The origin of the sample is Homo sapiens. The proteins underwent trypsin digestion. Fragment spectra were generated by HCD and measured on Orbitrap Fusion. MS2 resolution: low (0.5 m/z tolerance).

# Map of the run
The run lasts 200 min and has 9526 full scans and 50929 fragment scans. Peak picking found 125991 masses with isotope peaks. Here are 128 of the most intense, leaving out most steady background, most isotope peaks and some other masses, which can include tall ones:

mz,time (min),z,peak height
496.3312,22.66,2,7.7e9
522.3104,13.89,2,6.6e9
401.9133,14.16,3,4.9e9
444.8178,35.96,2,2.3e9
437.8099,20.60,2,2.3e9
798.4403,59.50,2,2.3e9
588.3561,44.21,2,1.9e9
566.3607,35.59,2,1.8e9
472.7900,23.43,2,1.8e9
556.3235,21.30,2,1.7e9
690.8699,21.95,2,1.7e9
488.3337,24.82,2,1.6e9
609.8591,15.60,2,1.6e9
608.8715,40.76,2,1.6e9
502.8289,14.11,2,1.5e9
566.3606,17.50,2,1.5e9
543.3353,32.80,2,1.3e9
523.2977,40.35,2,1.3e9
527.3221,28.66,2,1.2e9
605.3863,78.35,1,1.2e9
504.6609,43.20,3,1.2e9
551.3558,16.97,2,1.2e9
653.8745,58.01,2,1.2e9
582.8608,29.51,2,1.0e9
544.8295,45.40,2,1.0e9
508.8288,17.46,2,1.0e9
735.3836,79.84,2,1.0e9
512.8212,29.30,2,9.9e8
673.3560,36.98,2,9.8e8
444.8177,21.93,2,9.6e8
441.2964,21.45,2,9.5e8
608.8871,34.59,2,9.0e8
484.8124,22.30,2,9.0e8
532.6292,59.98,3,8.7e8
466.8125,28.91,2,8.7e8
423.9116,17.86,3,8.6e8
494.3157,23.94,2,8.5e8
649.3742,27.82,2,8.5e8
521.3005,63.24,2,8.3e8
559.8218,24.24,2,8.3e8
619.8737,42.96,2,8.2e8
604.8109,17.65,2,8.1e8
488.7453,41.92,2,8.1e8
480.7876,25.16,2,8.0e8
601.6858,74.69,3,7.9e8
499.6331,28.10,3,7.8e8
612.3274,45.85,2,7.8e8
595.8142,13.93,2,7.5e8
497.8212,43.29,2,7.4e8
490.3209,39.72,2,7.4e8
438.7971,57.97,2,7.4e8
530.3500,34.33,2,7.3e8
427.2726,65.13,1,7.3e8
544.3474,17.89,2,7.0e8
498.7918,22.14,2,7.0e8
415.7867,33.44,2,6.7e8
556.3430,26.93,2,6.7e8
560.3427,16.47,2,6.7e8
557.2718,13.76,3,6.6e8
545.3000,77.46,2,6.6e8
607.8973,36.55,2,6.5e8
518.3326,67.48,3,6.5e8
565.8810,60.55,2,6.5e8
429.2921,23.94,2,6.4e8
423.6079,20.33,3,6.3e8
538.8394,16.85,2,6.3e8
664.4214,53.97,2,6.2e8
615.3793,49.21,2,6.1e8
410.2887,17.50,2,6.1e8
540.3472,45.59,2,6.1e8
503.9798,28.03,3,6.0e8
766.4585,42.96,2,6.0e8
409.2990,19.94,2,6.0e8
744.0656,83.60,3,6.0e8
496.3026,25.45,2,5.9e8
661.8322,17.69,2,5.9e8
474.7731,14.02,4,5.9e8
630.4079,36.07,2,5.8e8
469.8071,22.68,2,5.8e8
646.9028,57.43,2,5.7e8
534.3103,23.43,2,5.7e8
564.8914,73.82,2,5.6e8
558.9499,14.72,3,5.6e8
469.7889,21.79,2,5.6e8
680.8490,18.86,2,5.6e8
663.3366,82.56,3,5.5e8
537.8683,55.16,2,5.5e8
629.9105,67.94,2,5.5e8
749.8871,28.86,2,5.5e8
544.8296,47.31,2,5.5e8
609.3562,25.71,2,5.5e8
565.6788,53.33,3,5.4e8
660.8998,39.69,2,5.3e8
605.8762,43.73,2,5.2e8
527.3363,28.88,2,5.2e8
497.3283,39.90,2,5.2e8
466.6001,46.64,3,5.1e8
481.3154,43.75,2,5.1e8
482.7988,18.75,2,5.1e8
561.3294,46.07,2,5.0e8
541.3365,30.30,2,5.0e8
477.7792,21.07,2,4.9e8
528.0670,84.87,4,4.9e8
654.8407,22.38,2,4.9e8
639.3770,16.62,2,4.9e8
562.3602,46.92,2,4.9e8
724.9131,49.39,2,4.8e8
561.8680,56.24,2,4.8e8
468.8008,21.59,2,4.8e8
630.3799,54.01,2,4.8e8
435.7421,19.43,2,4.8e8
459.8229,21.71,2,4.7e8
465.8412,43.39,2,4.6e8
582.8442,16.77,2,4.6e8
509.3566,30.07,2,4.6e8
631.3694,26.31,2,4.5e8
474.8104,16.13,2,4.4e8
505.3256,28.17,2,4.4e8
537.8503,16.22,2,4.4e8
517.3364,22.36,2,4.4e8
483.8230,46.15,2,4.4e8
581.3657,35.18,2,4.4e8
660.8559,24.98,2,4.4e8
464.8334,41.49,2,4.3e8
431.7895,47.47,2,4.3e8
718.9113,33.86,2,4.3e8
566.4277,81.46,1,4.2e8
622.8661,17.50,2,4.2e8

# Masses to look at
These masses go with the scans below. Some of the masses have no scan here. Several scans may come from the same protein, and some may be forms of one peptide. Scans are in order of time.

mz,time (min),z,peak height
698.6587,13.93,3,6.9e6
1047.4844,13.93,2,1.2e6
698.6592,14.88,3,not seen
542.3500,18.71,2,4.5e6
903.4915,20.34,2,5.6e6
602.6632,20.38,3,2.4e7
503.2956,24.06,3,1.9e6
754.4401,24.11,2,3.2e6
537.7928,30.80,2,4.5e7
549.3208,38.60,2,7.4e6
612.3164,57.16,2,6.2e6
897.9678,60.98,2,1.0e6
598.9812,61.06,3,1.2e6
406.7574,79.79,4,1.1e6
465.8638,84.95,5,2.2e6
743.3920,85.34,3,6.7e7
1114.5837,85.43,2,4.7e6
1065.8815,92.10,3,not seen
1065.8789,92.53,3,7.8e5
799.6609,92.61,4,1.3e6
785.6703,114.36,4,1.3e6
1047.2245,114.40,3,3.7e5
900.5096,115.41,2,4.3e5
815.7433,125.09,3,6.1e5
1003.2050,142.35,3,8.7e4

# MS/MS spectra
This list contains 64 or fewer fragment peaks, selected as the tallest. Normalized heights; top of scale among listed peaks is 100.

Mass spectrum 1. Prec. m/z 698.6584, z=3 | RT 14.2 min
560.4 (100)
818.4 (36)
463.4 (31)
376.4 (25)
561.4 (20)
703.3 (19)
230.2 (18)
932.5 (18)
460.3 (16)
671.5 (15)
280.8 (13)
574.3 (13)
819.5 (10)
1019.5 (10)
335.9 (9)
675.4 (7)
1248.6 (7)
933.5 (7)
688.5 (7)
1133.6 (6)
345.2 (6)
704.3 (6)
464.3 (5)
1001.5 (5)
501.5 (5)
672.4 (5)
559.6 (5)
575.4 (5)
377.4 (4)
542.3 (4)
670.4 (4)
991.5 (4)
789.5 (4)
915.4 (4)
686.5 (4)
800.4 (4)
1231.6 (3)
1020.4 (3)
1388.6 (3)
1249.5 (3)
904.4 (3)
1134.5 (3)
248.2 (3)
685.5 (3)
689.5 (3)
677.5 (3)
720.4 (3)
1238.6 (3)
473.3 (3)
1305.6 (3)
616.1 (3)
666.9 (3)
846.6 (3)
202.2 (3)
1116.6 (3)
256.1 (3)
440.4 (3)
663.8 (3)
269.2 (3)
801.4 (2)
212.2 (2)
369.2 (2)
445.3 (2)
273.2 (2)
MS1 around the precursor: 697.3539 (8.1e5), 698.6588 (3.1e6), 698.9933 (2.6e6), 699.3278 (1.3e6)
Ion assignments: y1 +K[TMT6plex] at 376.4, y2 +S at 463.4, y3 +P at 560.4, y3^2+ at 280.8, y4 +Q at 688.5, y5 +T at 789.5, y6 +G at 846.6, b1 +[TMT6plex]-D at 345.2, b2 +D at 460.3, b3 +N at 574.3, b4 +E at 703.3, b5 +D at 818.4, b6 +N at 932.5, b7 +S at 1019.5, b8 +N at 1133.6, b9 +D at 1248.6, b10 +G at 1305.6, y2-H2O at 445.3, y3-H2O at 542.3, y4-H2O at 670.4, y4-NH3 at 671.5, y4-H2O^2+ at 335.9, b4-H2O at 685.5, b5-H2O at 800.4, b6-NH3 at 915.4, b7-H2O at 1001.5, b9-NH3 at 1231.6, b11-H2O at 1388.6, a4 at 675.4, a6 at 904.4, y1 isotope at 377.4, y2 isotope at 464.3, y3 isotope at 561.4, b3 isotope at 575.4, y4-NH3 isotope at 672.4, y4 isotope at 689.5, b4 isotope at 704.3, b5 isotope at 819.5, b6 isotope at 933.5, b7 isotope at 1020.4, b8 isotope at 1134.5, b9 isotope at 1249.5
Best candidate: [TMT6plex]-DDNEDNSNDGTQPSK[TMT6plex] [99%]
Protein: PHD finger protein 10 (PHF10, Q8WUB8)

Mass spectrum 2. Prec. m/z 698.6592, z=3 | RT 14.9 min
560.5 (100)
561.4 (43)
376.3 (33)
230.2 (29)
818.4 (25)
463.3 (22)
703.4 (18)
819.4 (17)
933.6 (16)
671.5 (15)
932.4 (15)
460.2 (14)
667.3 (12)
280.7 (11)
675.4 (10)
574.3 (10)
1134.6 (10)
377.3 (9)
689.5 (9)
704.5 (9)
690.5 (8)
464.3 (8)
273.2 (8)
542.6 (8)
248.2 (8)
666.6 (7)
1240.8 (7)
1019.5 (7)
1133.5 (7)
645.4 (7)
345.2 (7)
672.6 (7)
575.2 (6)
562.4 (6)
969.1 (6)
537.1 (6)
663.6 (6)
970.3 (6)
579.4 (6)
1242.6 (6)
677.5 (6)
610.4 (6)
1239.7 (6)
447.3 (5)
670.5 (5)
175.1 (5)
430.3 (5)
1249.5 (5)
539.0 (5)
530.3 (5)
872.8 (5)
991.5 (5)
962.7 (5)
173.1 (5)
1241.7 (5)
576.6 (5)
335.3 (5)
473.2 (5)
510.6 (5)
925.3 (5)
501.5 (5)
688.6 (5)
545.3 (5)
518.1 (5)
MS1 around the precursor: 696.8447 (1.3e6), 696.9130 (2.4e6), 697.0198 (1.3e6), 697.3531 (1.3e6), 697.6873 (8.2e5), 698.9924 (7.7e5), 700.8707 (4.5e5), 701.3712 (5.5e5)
The same precursor as scan 1. Recurring here: that scan's b5, b6, b7, b8, y1, y2, y3 and y3^2+.
Ion assignments: y1 +K[TMT6plex] at 376.3, y2 +S at 463.3, y3 +P at 560.5, y3^2+ at 280.7, b1 +[TMT6plex]-D at 345.2, b2 +D at 460.2, b3 +N at 574.3, b4 +E at 703.4, b5 +D at 818.4, b6 +N at 932.4, b7 +S at 1019.5, b8 +N at 1133.5, y4-H2O at 670.5, y4-NH3 at 671.5, a4 at 675.4, y1 isotope at 377.3, y2 isotope at 464.3, y3 isotope at 561.4, y4-NH3 isotope at 672.6, b4 isotope at 704.5, b5 isotope at 819.4
Best candidate: [TMT6plex]-DDNEDNSNDGTQPSK[TMT6plex] [99%]
Protein: PHD finger protein 10 (PHF10, Q8WUB8)

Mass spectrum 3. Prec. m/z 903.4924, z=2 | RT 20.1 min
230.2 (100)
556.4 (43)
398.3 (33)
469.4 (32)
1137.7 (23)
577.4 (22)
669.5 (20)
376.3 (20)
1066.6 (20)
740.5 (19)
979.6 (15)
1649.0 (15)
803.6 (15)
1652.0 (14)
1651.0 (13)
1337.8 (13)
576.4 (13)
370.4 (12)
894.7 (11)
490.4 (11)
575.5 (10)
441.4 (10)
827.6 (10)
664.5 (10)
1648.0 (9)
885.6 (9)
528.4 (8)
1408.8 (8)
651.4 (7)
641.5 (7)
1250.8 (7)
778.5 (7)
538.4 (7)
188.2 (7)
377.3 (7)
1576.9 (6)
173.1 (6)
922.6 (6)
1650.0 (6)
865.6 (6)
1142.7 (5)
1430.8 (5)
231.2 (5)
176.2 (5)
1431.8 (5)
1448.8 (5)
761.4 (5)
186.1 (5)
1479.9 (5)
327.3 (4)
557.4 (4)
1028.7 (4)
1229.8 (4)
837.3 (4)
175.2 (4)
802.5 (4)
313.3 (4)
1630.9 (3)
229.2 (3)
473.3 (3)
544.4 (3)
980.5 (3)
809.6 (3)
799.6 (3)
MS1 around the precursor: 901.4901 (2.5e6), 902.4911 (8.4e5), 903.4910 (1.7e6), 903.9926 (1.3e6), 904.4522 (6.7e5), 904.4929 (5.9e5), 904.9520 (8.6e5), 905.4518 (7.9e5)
Ion assignments: y1 +K[TMT6plex] at 376.3, y2 +N at 490.4, y3 +S at 577.4, y4 +S at 664.5, y5 +N at 778.5, y6 +S at 865.6, y7 +G at 922.6, y8 +G at 979.6, y9 +S at 1066.6, y10 +A at 1137.7, y11 +I at 1250.8, y12 +S at 1337.8, y13 +A at 1408.8, y14 +A at 1479.9, b1 +[TMT6plex]-P at 327.3, b2 +A at 398.3, b3 +A at 469.4, b4 +S at 556.4, b5 +I at 669.5, b6 +A at 740.5, b7 +S at 827.6, b10 +GGS at 1028.7, b11 +N at 1142.7, b12 +S at 1229.8, b14 +SN at 1430.8, y2-NH3 at 473.3, y5-NH3 at 761.4, b4-H2O at 538.4, b5-H2O at 651.4, b7-H2O at 809.6, a2 at 370.4, a3 at 441.4, a4 at 528.4, a5 at 641.5, a7 at 799.6, precursor-H2O^2+ at 894.7, y1 isotope at 377.3, b4 isotope at 557.4, y8 isotope at 980.5, b14 isotope at 1431.8
Best candidate: [TMT6plex]-PAASIASGGSNSSNK[TMT6plex] [99%]
Protein: SWI/SNF-related matrix-associated actin-dependent regulator of chromatin subfamily A member 5 (SMARCA5, O60264)

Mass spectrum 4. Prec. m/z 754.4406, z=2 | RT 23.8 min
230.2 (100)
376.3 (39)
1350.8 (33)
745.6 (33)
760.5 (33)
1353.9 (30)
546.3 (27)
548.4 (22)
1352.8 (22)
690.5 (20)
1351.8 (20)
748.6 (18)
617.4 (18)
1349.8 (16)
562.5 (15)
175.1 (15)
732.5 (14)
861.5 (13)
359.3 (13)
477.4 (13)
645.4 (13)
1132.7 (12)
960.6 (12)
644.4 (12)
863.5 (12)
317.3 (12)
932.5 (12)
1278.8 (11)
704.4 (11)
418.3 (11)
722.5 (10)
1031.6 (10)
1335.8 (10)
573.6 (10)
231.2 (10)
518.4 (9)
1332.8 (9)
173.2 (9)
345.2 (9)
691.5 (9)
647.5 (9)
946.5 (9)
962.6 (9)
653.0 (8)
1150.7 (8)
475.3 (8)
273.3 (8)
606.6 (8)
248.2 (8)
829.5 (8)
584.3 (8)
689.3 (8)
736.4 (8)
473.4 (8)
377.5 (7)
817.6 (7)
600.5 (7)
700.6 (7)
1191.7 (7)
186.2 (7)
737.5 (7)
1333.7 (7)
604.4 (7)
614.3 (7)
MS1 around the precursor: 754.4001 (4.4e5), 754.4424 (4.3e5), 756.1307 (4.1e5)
Ion assignments: y1 +K[TMT6plex] at 376.3, y2 +T at 477.4, y3 +A at 548.4, y4 +V at 647.5, y5 +T at 748.6, y6 +D at 863.5, y7 +V at 962.6, y9 +TQ at 1191.7, b1 +[TMT6plex]-S at 317.3, b2 +T at 418.3, b3 +Q at 546.3, b4 +V at 645.4, b5 +D at 760.5, b6 +T at 861.5, b7 +V at 960.6, b8 +A at 1031.6, b9 +T at 1132.7, y1-NH3 at 359.3, a3 at 518.4, a4 at 617.4, a5 at 732.5, precursor-H2O^2+ at 745.6, y1 isotope at 377.5
Best candidate: [TMT6plex]-STQVDTVATK[TMT6plex] [99%]
Protein: Amino acid transporter heavy chain SLC3A2 (SLC3A2, P08195)

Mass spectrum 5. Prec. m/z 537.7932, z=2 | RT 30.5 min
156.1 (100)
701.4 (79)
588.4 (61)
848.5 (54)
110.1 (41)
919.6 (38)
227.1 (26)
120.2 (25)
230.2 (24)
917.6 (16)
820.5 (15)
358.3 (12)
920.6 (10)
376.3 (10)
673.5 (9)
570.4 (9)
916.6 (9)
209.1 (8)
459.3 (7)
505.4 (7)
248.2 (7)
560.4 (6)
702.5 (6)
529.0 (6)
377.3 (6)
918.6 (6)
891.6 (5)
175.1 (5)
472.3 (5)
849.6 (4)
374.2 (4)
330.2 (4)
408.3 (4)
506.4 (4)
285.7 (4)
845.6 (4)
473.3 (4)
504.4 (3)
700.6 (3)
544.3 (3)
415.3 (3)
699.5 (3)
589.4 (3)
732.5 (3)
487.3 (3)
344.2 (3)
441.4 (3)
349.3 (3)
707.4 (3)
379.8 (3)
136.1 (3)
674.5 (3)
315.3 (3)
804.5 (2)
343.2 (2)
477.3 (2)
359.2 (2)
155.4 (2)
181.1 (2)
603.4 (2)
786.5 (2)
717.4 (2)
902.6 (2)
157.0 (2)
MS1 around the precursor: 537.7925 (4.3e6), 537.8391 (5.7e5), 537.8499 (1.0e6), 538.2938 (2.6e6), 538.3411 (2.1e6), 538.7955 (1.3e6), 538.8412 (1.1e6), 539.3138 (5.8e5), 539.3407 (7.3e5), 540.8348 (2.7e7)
Ion assignments: y1 +H at 156.1, y2 +A at 227.1, y3 +F at 374.2, y4 +L at 487.3, y6 +TE at 717.4, b1 +[TMT6plex]-Q at 358.3, b2 +T at 459.3, b3 +E at 588.4, b4 +L at 701.4, b5 +F at 848.5, b6 +A at 919.6, y2-H2O at 209.1, y6-H2O at 699.5, b2-H2O at 441.4, b3-H2O at 570.4, b6-NH3 at 902.6, a1 at 330.2, a3 at 560.4, a4 at 673.5, a5 at 820.5, Imm-H at 110.1, Imm-F at 120.2, b3 isotope at 589.4, b4 isotope at 702.5, b5 isotope at 849.6, b6 isotope at 920.6
Best candidate: [TMT6plex]-QTELFAH [99%]
Protein: SWI/SNF-related matrix-associated actin-dependent regulator of chromatin subfamily A member 5 (SMARCA5, O60264) (or a close relative)

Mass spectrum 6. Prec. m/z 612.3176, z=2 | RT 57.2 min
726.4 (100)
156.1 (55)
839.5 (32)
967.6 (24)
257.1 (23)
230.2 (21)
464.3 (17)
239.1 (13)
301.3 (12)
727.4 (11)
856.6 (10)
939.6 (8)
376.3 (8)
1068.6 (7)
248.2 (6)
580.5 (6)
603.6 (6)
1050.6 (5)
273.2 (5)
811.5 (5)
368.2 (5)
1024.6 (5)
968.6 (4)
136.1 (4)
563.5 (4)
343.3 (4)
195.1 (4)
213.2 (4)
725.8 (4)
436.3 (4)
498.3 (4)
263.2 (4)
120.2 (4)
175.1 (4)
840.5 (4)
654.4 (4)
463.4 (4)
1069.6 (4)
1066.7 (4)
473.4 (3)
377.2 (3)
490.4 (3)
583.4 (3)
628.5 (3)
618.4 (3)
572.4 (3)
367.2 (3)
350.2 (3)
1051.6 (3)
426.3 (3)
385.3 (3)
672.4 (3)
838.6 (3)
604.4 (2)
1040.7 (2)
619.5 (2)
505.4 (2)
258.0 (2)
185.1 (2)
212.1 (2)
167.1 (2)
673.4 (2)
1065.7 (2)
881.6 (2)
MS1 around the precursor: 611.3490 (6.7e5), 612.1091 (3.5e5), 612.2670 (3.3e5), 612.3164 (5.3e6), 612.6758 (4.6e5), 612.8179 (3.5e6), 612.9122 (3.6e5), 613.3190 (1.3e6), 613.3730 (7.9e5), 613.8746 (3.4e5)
Ion assignments: y1 +H at 156.1, y2 +T at 257.1, y3 +Q at 385.3, y4 +L at 498.3, b1 +[TMT6plex]-A at 301.3, b2 +Y at 464.3, b4 +FD at 726.4, b5 +L at 839.5, b6 +Q at 967.6, b7 +T at 1068.6, y2-H2O at 239.1, y3-H2O at 367.2, y3-NH3 at 368.2, b7-H2O at 1050.6, a1 at 273.2, a2 at 436.3, a3 at 583.4, a5 at 811.5, a6 at 939.6, Imm-F at 120.2, Imm-Y at 136.1, b4 isotope at 727.4, b5 isotope at 840.5, b6 isotope at 968.6, b7 isotope at 1069.6
Best candidate: [TMT6plex]-AYFDLQTH [99%]
Protein: PHD finger protein 10 (PHF10, Q8WUB8)

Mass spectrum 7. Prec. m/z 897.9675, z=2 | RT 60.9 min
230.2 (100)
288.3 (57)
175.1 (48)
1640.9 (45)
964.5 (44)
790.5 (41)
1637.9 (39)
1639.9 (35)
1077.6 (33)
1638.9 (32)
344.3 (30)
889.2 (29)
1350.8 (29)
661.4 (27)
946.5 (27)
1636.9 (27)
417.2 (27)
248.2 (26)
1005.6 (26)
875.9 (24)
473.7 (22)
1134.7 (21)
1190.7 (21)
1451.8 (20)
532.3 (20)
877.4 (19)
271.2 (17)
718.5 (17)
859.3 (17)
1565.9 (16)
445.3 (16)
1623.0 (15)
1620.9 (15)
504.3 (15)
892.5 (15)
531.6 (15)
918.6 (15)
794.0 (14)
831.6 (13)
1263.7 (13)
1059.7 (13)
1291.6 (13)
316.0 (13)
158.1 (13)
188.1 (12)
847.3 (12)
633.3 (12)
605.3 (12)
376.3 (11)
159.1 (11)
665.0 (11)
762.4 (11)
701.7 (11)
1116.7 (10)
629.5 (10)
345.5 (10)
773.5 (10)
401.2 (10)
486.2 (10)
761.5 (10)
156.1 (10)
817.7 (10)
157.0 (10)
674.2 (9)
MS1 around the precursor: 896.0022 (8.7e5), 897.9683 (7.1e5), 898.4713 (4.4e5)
Ion assignments: y1 +R at 175.1, y2 +L at 288.3, y4 +SE at 504.3, y5 +T at 605.3, y6 +L at 718.5, y7 +L at 831.6, y8 +S at 918.6, y9 +S at 1005.6, y10 +E at 1134.7, y11 +E at 1263.7, y12 +S at 1350.8, y13 +T at 1451.8, b1 +[TMT6plex]-N at 344.3, b2 +T at 445.3, b3 +S at 532.3, b4 +E at 661.4, b5 +E at 790.5, b6 +S at 877.4, b7 +S at 964.5, b8 +L at 1077.6, b9 +L at 1190.7, b10 +T at 1291.6, b13 +SEL at 1620.9, y1-NH3 at 158.1, y2-NH3 at 271.2, b5-NH3 at 773.5, b7-H2O at 946.5, b8-H2O at 1059.7, a4 at 633.3, a5 at 762.4, y3 or a2 at 417.2, precursor-H2O^2+ at 889.2
Best candidate: [TMT6plex]-NTSEESSLLTSELR [99%]
Protein: Bromodomain adjacent to zinc finger domain protein 2B (BAZ2B, Q9UIF8)

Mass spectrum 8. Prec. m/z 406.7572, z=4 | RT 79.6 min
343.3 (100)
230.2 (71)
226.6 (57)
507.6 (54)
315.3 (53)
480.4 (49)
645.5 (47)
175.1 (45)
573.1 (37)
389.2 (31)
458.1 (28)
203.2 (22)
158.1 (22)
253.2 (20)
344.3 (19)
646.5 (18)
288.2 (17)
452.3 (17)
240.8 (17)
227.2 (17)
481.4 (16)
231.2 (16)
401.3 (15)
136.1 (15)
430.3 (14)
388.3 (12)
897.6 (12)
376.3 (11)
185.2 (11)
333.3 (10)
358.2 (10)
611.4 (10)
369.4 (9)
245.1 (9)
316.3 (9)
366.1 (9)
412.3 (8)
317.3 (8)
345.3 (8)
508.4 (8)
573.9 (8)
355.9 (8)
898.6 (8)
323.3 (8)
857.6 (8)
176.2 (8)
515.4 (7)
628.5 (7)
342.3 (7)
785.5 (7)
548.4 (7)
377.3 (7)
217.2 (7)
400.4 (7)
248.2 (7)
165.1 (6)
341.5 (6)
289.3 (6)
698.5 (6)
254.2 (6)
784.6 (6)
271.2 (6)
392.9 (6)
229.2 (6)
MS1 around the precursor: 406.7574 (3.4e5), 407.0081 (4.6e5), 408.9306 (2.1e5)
Ion assignments: y1 +R at 175.1, y2 +L at 288.2, y3 +L at 401.3, y4 +F at 548.4, y5 +P at 645.5, y5^2+ at 323.3, y7^2+ +LR at 458.1, y8^2+ +V at 507.6, y9^2+ +M at 573.1, b1 +[TMT6plex]-L at 343.3, b2 +H at 480.4, b2^2+ at 240.8, b3 +M at 611.4, b4^2+ +V at 355.9, b5^2+ +L at 412.3, y1-NH3 at 158.1, y2-NH3 at 271.2, y5-NH3 at 628.5, y6-NH3 at 784.6, y7-NH3 at 897.6, a1 at 315.3, a2 at 452.3, b2 isotope at 481.4, y5 isotope at 646.5, y7-NH3 isotope at 898.6
Best candidate: [TMT6plex]-LHMVLRPFLLR [99%]
Protein: SWI/SNF-related matrix-associated actin-dependent regulator of chromatin subfamily A member 5 (SMARCA5, O60264)

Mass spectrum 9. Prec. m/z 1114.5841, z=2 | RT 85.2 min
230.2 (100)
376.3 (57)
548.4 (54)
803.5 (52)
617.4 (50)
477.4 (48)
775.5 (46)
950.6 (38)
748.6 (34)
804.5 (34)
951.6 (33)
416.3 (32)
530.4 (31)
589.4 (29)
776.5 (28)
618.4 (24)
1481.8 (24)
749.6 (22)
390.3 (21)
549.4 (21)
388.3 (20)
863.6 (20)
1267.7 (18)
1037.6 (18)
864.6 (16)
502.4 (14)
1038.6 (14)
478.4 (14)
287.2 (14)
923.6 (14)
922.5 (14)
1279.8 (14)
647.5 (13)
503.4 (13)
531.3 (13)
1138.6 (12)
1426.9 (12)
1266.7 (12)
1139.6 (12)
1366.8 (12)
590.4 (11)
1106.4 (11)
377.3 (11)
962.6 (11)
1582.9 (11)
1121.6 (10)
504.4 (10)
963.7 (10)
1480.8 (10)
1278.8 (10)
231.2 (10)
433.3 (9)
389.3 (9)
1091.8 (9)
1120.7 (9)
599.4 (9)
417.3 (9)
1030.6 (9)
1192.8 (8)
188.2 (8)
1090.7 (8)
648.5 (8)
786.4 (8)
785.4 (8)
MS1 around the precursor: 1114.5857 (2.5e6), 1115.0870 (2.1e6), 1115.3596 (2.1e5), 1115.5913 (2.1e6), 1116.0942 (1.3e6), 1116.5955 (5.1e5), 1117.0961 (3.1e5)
Relative to scan 4, the neutral mass is about 720.29 Da heavier. Shared peaks include that scan's y1, y2, y3, y4, y5, y6 and y7. Shifted by that mass: that scan's b1 to 1037.6 (b7 here), b2 to 1138.6 (b8 here), b3 to 1266.7 (b9 here), b5 to 1480.8 (b11 here).
Ion assignments: y1 +K[TMT6plex] at 376.3, y2 +T at 477.4, y3 +A at 548.4, y4 +V at 647.5, y5 +T at 748.6, y6 +D at 863.6, y7 +V at 962.6, y8 +Q at 1090.7, y10 +ST at 1278.8, b1 +[TMT6plex]-G at 287.2, b2 +E at 416.3, b3 +N at 530.4, b4 +S at 617.4, b5 +W at 803.5, b6 +F at 950.6, b7 +S at 1037.6, b8 +T at 1138.6, b9 +Q at 1266.7, b11 +VD at 1480.8, b4-H2O at 599.4, b5-H2O at 785.4, b5-NH3 at 786.4, b8-H2O at 1120.7, b8-NH3 at 1121.6, a2 at 388.3, a3 at 502.4, a4 at 589.4, a5 at 775.5, a6 at 922.5, y1 isotope at 377.3, b2 isotope at 417.3, y2 isotope at 478.4, b3 isotope at 531.3, y3 isotope at 549.4, b4 isotope at 618.4, y5 isotope at 749.6, b5 isotope at 804.5, b7 isotope at 1038.6
Best candidate: [TMT6plex]-GENSWFSTQVDTVATK[TMT6plex] [99%]
Protein: Amino acid transporter heavy chain SLC3A2 (SLC3A2, P08195)

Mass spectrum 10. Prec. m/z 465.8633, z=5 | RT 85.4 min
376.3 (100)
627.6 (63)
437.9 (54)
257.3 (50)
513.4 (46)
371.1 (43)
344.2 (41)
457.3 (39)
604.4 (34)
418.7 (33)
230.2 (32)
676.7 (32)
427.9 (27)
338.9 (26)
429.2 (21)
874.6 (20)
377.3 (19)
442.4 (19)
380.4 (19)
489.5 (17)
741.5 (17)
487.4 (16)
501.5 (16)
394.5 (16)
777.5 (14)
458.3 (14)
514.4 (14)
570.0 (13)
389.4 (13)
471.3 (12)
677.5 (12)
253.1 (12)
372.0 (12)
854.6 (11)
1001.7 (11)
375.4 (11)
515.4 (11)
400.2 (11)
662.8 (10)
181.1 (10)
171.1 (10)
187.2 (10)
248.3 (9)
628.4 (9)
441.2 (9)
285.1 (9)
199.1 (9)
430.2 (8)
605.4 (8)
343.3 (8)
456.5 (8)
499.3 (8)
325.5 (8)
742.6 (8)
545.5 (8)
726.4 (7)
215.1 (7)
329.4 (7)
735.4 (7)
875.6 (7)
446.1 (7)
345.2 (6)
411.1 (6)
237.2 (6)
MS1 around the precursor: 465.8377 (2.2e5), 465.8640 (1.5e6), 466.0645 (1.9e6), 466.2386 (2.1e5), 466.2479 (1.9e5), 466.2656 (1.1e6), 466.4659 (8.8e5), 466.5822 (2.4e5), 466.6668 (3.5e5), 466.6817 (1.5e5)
Ion assignments: y1 +K[TMT6plex] at 376.3, y2 +H at 513.4, y2^2+ at 257.3, y3^2+ +Y at 338.9, y4 +T at 777.5, y4^2+ at 389.4, y5 +P at 874.6, y5^2+ at 437.9, y6^2+ +V at 487.4, y9^2+ +HDV at 662.8, b1 +[TMT6plex]-N at 344.2, b2 +I at 457.3, b3 +F at 604.4, b4 +H at 741.5, b4^2+ at 371.1, b5 +L at 854.6, b5^2+ at 427.9, b6 +F at 1001.7, b6^2+ at 501.5, b7^2+ +H at 570.0, b8^2+ +D at 627.6, b8^3+ at 418.7, b9^2+ +V at 676.7, b10^2+ +V at 726.4, y1 isotope at 377.3, b2 isotope at 458.3, y2 isotope at 514.4, b3 isotope at 605.4, b4 isotope at 742.6, y5 isotope at 875.6
Best candidate: [TMT6plex]-NIFHLFHDVVPTYHK[TMT6plex] [99%]
Protein: Centromere/kinetochore protein zw10 homolog (ZW10, O43264)

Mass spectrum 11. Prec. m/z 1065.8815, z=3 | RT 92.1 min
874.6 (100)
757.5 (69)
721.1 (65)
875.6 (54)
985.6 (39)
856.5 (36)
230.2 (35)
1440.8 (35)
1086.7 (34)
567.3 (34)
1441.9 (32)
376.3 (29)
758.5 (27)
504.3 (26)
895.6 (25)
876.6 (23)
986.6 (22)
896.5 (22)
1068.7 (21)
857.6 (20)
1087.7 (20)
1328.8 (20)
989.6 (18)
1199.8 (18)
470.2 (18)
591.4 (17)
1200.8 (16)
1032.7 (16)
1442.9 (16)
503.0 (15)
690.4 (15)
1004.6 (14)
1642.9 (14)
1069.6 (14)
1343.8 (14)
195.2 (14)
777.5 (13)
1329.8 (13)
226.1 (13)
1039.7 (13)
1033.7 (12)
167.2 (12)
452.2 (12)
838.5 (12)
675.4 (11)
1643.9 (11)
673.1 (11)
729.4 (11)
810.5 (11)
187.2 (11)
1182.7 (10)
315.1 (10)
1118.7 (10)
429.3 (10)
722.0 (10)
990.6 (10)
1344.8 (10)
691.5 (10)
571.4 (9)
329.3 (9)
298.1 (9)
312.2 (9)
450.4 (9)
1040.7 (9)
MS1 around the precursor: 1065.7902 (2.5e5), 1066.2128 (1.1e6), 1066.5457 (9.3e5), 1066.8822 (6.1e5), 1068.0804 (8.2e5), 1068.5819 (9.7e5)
Ion assignments: y1 +K[TMT6plex] at 376.3, y2 +Q at 504.3, y3 +W at 690.4, y4 +S at 777.5, y5 +P at 874.6, y6 +D at 989.6, y7 +E at 1118.7, y9 +PQ at 1343.8, y10 +P at 1440.8, y10^2+ at 721.1, b1 +[TMT6plex]-V at 329.3, b4 +GAN at 571.4, b7 +GEV at 856.5, b8 +E at 985.6, b9 +T at 1086.7, b10 +L at 1199.8, b11 +E at 1328.8, b14 +QGE at 1642.9, b18^2+ at 1039.7, b7-H2O at 838.5, b9-H2O at 1068.7, b10-NH3 at 1182.7, b6 or b13^2+ at 757.5, y5 isotope at 875.6, b8 isotope at 986.6, y6 isotope at 990.6, b9 isotope at 1087.7, b10 isotope at 1200.8, b11 isotope at 1329.8, y9 isotope at 1344.8, y10 isotope at 1441.9, b14 isotope at 1643.9
Best candidate: [TMT6plex]-VGANGEVETLEQGELPPQEDPSWQK[TMT6plex] [99%]
Protein: Transcriptional repressor CTCF (CTCF, P49711)

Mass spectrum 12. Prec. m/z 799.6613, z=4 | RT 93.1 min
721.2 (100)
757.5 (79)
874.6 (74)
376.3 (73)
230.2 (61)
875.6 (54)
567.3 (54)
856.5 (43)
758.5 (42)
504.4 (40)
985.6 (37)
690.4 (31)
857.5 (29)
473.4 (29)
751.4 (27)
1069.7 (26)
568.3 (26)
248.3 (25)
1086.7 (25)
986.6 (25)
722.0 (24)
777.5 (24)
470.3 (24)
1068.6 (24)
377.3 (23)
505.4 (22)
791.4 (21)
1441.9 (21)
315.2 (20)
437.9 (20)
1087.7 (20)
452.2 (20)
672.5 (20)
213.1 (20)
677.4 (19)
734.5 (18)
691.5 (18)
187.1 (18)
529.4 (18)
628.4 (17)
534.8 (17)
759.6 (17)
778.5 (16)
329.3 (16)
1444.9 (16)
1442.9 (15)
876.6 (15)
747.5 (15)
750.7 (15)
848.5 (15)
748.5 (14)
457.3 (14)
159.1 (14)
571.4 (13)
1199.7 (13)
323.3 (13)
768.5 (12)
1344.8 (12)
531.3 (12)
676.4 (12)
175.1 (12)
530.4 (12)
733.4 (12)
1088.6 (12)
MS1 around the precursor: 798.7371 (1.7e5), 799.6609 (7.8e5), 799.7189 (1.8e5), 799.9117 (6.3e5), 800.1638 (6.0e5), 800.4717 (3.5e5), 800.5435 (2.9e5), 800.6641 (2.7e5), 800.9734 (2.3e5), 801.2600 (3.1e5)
Same neutral mass as scan 11, in a different charge state. Shared peaks include scan 11's b9, b10, y1, y2, y3, y4, y5 and y10^2+.
Ion assignments: y1 +K[TMT6plex] at 376.3, y2 +Q at 504.4, y3 +W at 690.4, y4 +S at 777.5, y5 +P at 874.6, y5^2+ at 437.9, y10^2+ at 721.2, b1 +[TMT6plex]-V at 329.3, b3 +GA at 457.3, b4 +N at 571.4, b5 +G at 628.4, b7 +EV at 856.5, b8 +E at 985.6, b9 +T at 1086.7, b10 +L at 1199.7, b9-H2O at 1068.6, b9-NH3 at 1069.7, y3-H2O or y9^2+ at 672.5, b6 or b13^2+ at 757.5, Imm-W at 159.1, y1 isotope at 377.3, y3 isotope at 691.5, b8 isotope at 986.6, b9 isotope at 1087.7
Best candidate: [TMT6plex]-VGANGEVETLEQGELPPQEDPSWQK[TMT6plex] [99%]
Protein: Transcriptional repressor CTCF (CTCF, P49711)

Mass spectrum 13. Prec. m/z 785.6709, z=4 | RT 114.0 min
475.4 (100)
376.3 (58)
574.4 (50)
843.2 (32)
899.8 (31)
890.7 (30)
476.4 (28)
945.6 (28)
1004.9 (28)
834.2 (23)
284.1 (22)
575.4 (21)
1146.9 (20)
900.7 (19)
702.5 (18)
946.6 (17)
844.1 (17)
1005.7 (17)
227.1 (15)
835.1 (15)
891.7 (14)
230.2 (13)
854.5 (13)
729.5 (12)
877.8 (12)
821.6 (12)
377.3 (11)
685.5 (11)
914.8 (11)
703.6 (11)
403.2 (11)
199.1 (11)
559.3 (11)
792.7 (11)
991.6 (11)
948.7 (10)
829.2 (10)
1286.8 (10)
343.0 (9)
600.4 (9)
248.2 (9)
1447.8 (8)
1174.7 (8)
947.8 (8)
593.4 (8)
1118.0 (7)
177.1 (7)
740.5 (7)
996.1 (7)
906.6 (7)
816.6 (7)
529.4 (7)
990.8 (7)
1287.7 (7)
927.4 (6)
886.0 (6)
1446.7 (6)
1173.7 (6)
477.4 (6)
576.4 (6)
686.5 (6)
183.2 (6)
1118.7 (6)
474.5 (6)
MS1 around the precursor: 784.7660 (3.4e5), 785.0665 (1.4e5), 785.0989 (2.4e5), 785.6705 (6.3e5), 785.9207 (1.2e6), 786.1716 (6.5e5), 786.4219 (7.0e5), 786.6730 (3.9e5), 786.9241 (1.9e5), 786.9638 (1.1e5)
Ion assignments: y1 +K[TMT6plex] at 376.3, y2 +V at 475.4, y3 +V at 574.4, y4 +Q at 702.5, y6 +GF at 906.6, b3 +[TMT6plex]-EGL at 529.4, b4 +A at 600.4, b5 +E at 729.5, b6 +S at 816.6, b7 +E at 945.6, b9 +PM at 1173.7, b10 +I at 1286.8, b11 +C[Carbamidomethyl] at 1446.7, b12^2+ +H at 792.7, b13^2+ +T at 843.2, b14^2+ +L at 899.8, b16^2+ +PL at 1004.9, b18^2+ +PE at 1118.0, y4-NH3 at 685.5, b13-H2O^2+ at 834.2, b14-H2O^2+ at 890.7, y1 isotope at 377.3, y2 isotope at 476.4, y3 isotope at 575.4, y4-NH3 isotope at 686.5, y4 isotope at 703.6, b7 isotope at 946.6, b10 isotope at 1287.7
Best candidate: [TMT6plex]-EGLAESEPMIC[Carbamidomethyl]HTLPLPEGFQVVK[TMT6plex] [99%]
Protein: Transcriptional repressor CTCF (CTCF, P49711)

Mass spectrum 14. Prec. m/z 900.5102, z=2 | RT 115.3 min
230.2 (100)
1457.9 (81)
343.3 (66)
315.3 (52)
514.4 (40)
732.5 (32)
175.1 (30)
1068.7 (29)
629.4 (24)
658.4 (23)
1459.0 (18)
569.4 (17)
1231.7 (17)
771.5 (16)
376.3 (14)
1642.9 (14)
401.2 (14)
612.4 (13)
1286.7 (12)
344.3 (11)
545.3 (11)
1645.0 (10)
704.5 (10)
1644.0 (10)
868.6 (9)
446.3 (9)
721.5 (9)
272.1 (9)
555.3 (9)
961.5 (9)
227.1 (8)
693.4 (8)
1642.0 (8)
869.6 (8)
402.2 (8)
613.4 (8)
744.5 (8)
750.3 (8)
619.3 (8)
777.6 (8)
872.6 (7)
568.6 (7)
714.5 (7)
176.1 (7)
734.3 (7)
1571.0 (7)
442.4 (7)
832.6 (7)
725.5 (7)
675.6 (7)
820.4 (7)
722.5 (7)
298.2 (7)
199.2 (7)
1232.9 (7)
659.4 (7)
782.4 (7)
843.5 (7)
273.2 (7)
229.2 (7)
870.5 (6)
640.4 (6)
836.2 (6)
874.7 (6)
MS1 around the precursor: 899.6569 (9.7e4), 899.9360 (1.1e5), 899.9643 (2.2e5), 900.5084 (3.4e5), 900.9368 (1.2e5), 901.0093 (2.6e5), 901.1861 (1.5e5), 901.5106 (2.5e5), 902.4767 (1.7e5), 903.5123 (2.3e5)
Ion assignments: y1 +R at 175.1, y3 +LL at 401.2, y4 +L at 514.4, y5 +D at 629.4, y6 +D at 744.5, y7 +V at 843.5, y9 +PQ at 1068.7, y10 +Y at 1231.7, y12 +PE at 1457.9, b1 +[TMT6plex]-L at 343.3, b3 +PE at 569.4, b4 +Y at 732.5, b9 at 1286.7, y5-NH3 at 612.4, b4-H2O at 714.5, a1 at 315.3, a4 at 704.5, y10 isotope at 1232.9, y12 isotope at 1459.0
Best candidate: [TMT6plex]-LPEYPQVDDLLLR [99%]
Protein: Translation initiation factor eIF2B subunit delta (EIF2B4, Q9UI10)

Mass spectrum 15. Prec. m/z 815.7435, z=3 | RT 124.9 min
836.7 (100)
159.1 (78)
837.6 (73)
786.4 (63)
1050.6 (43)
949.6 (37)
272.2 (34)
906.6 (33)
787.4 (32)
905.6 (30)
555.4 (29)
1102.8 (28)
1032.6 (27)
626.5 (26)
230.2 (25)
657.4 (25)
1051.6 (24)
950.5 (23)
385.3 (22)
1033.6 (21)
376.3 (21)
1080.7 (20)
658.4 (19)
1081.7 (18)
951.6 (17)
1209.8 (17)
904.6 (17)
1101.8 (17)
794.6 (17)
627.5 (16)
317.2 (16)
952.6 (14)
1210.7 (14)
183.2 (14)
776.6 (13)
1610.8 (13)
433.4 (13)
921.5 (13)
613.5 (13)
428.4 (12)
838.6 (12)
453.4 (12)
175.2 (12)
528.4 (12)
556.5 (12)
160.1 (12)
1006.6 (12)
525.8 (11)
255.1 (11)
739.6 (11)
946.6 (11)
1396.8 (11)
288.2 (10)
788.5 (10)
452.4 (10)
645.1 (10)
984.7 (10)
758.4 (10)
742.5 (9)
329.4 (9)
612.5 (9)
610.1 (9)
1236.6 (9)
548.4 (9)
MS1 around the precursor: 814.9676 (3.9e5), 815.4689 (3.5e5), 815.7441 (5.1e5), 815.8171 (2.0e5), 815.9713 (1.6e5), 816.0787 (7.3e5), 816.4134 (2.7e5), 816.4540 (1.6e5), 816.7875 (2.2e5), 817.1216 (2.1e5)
Ion assignments: y1 +R at 175.2, y2 +P at 272.2, y3 +I at 385.3, y5 +GI at 555.4, y6 +A at 626.5, y7 +L at 739.6, y8 +P at 836.7, y10 +ED at 1080.7, y11 +E at 1209.8, b1 +[TMT6plex]-S at 317.2, b3 +PN at 528.4, b4 +E at 657.4, b4^2+ at 329.4, b5 +E at 786.4, b6 +Y at 949.6, b7 +T at 1050.6, b8 +W at 1236.6, b7-H2O at 1032.6, a5 at 758.4, a6 at 921.5, Imm-W at 159.1, y5 isotope at 556.5, b5 isotope at 787.4, b6 isotope at 950.5, b7 isotope at 1051.6, y11 isotope at 1210.7
Best candidate: [TMT6plex]-SPNEEYTWEEDPLAGIIPR [99%]
Protein: Kinesin-like protein KIF11 (KIF11, P52732)

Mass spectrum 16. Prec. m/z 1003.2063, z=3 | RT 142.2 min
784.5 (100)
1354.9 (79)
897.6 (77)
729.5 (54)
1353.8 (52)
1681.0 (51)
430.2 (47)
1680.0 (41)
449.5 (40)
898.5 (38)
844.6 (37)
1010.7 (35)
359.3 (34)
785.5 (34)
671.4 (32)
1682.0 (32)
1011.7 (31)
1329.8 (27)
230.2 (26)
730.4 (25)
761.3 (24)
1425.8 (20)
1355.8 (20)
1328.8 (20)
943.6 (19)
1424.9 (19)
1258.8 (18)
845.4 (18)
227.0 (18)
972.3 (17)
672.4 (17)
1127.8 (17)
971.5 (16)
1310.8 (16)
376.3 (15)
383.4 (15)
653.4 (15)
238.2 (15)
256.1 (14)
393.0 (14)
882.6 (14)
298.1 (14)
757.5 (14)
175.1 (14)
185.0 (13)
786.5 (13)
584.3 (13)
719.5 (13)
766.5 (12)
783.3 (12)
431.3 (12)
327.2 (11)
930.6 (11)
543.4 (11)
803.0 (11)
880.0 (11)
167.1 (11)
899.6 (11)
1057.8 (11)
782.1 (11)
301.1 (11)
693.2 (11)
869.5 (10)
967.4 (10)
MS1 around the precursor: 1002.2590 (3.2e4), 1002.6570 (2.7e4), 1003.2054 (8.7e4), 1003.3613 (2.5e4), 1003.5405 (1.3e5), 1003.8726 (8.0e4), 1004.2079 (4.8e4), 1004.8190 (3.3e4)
Ion assignments: y1 +R at 175.1, y5 at 543.4, y7 +SV at 729.5, y8 +D at 844.6, y9 +V at 943.6, y11 +AL at 1127.8, y13 +PE at 1353.8, y14 +A at 1424.9, y17 +PSA at 1680.0, b4 at 584.3, b5 +S at 671.4, b6 +L at 784.5, b6^2+ at 393.0, b7 +L at 897.6, b7^2+ at 449.5, b8 +L at 1010.7, b11 +C[Carbamidomethyl]SA at 1328.8, b12 +P at 1425.8, b5-H2O at 653.4, b6-H2O at 766.5, b11-H2O at 1310.8, y3 or b1 at 359.3, y4 or b2 at 430.2, b5 isotope at 672.4, y7 isotope at 730.4, b6 isotope at 785.5, y8 isotope at 845.4, b7 isotope at 898.5, y17 isotope at 1681.0
Best candidate: [TMT6plex]-EAPGSLLLC[Carbamidomethyl]SAPSAAPEALVDSVIAPSR [99%]
Protein: Alpha-ketoglutarate-dependent dioxygenase alkB homolog 4 (ALKBH4, Q9NXW9)

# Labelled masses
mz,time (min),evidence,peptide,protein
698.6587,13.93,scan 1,[TMT6plex]-DDNEDNSNDGTQPSK[TMT6plex],PHF10
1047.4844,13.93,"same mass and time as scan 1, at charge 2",[TMT6plex]-DDNEDNSNDGTQPSK[TMT6plex],PHF10
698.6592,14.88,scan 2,[TMT6plex]-DDNEDNSNDGTQPSK[TMT6plex],PHF10
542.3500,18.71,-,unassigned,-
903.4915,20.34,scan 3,[TMT6plex]-PAASIASGGSNSSNK[TMT6plex],SMARCA5
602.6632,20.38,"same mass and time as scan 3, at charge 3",[TMT6plex]-PAASIASGGSNSSNK[TMT6plex],SMARCA5
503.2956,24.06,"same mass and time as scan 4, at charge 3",[TMT6plex]-STQVDTVATK[TMT6plex],SLC3A2
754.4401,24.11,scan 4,[TMT6plex]-STQVDTVATK[TMT6plex],SLC3A2
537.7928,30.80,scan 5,[TMT6plex]-QTELFAH,SMARCA5 (or a close relative)
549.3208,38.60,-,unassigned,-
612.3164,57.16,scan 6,[TMT6plex]-AYFDLQTH,PHF10
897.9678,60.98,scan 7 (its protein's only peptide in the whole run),[TMT6plex]-NTSEESSLLTSELR,BAZ2B (rests on one peptide)
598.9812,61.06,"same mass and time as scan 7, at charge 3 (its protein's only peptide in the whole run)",[TMT6plex]-NTSEESSLLTSELR,BAZ2B (rests on one peptide)
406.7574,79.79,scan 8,[TMT6plex]-LHMVLRPFLLR,SMARCA5
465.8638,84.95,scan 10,[TMT6plex]-NIFHLFHDVVPTYHK[TMT6plex],ZW10
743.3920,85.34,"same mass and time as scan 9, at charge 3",[TMT6plex]-GENSWFSTQVDTVATK[TMT6plex],SLC3A2
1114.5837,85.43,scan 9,[TMT6plex]-GENSWFSTQVDTVATK[TMT6plex],SLC3A2
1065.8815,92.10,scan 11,[TMT6plex]-VGANGEVETLEQGELPPQEDPSWQK[TMT6plex],CTCF
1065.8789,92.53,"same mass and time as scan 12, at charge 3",[TMT6plex]-VGANGEVETLEQGELPPQEDPSWQK[TMT6plex],CTCF
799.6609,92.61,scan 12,[TMT6plex]-VGANGEVETLEQGELPPQEDPSWQK[TMT6plex],CTCF
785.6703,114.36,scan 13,[TMT6plex]-EGLAESEPMIC[Carbamidomethyl]HTLPLPEGFQVVK[TMT6plex],CTCF
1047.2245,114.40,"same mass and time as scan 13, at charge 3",[TMT6plex]-EGLAESEPMIC[Carbamidomethyl]HTLPLPEGFQVVK[TMT6plex],CTCF
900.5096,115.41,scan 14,[TMT6plex]-LPEYPQVDDLLLR,EIF2B4
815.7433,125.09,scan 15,[TMT6plex]-SPNEEYTWEEDPLAGIIPR,KIF11
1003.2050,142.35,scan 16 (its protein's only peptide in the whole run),[TMT6plex]-EAPGSLLLC[Carbamidomethyl]SAPSAAPEALVDSVIAPSR,ALKBH4 (rests on one peptide)

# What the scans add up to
- Scans 1, 2 and 6: 2 peptides of PHD finger protein 10 (PHF10, Q8WUB8). These scans cover residues 30-44 and 224-231 of its 498 residues.
- Scans 3, 5 and 8: 3 peptides of SWI/SNF-related matrix-associated actin-dependent regulator of chromatin subfamily A member 5 (SMARCA5, O60264). These scans cover residues 20-34, 98-104 and 384-394 of its 1052 residues. 1 of the peptides could also come from a close relative.
- Scans 4 and 9: 2 peptides of Amino acid transporter heavy chain SLC3A2 (SLC3A2, P08195). These scans cover residues 314-329 of its 630 residues.
- Scans 11, 12 and 13: 2 peptides of Transcriptional repressor CTCF (CTCF, P49711). These scans cover residues 145-193 of its 727 residues.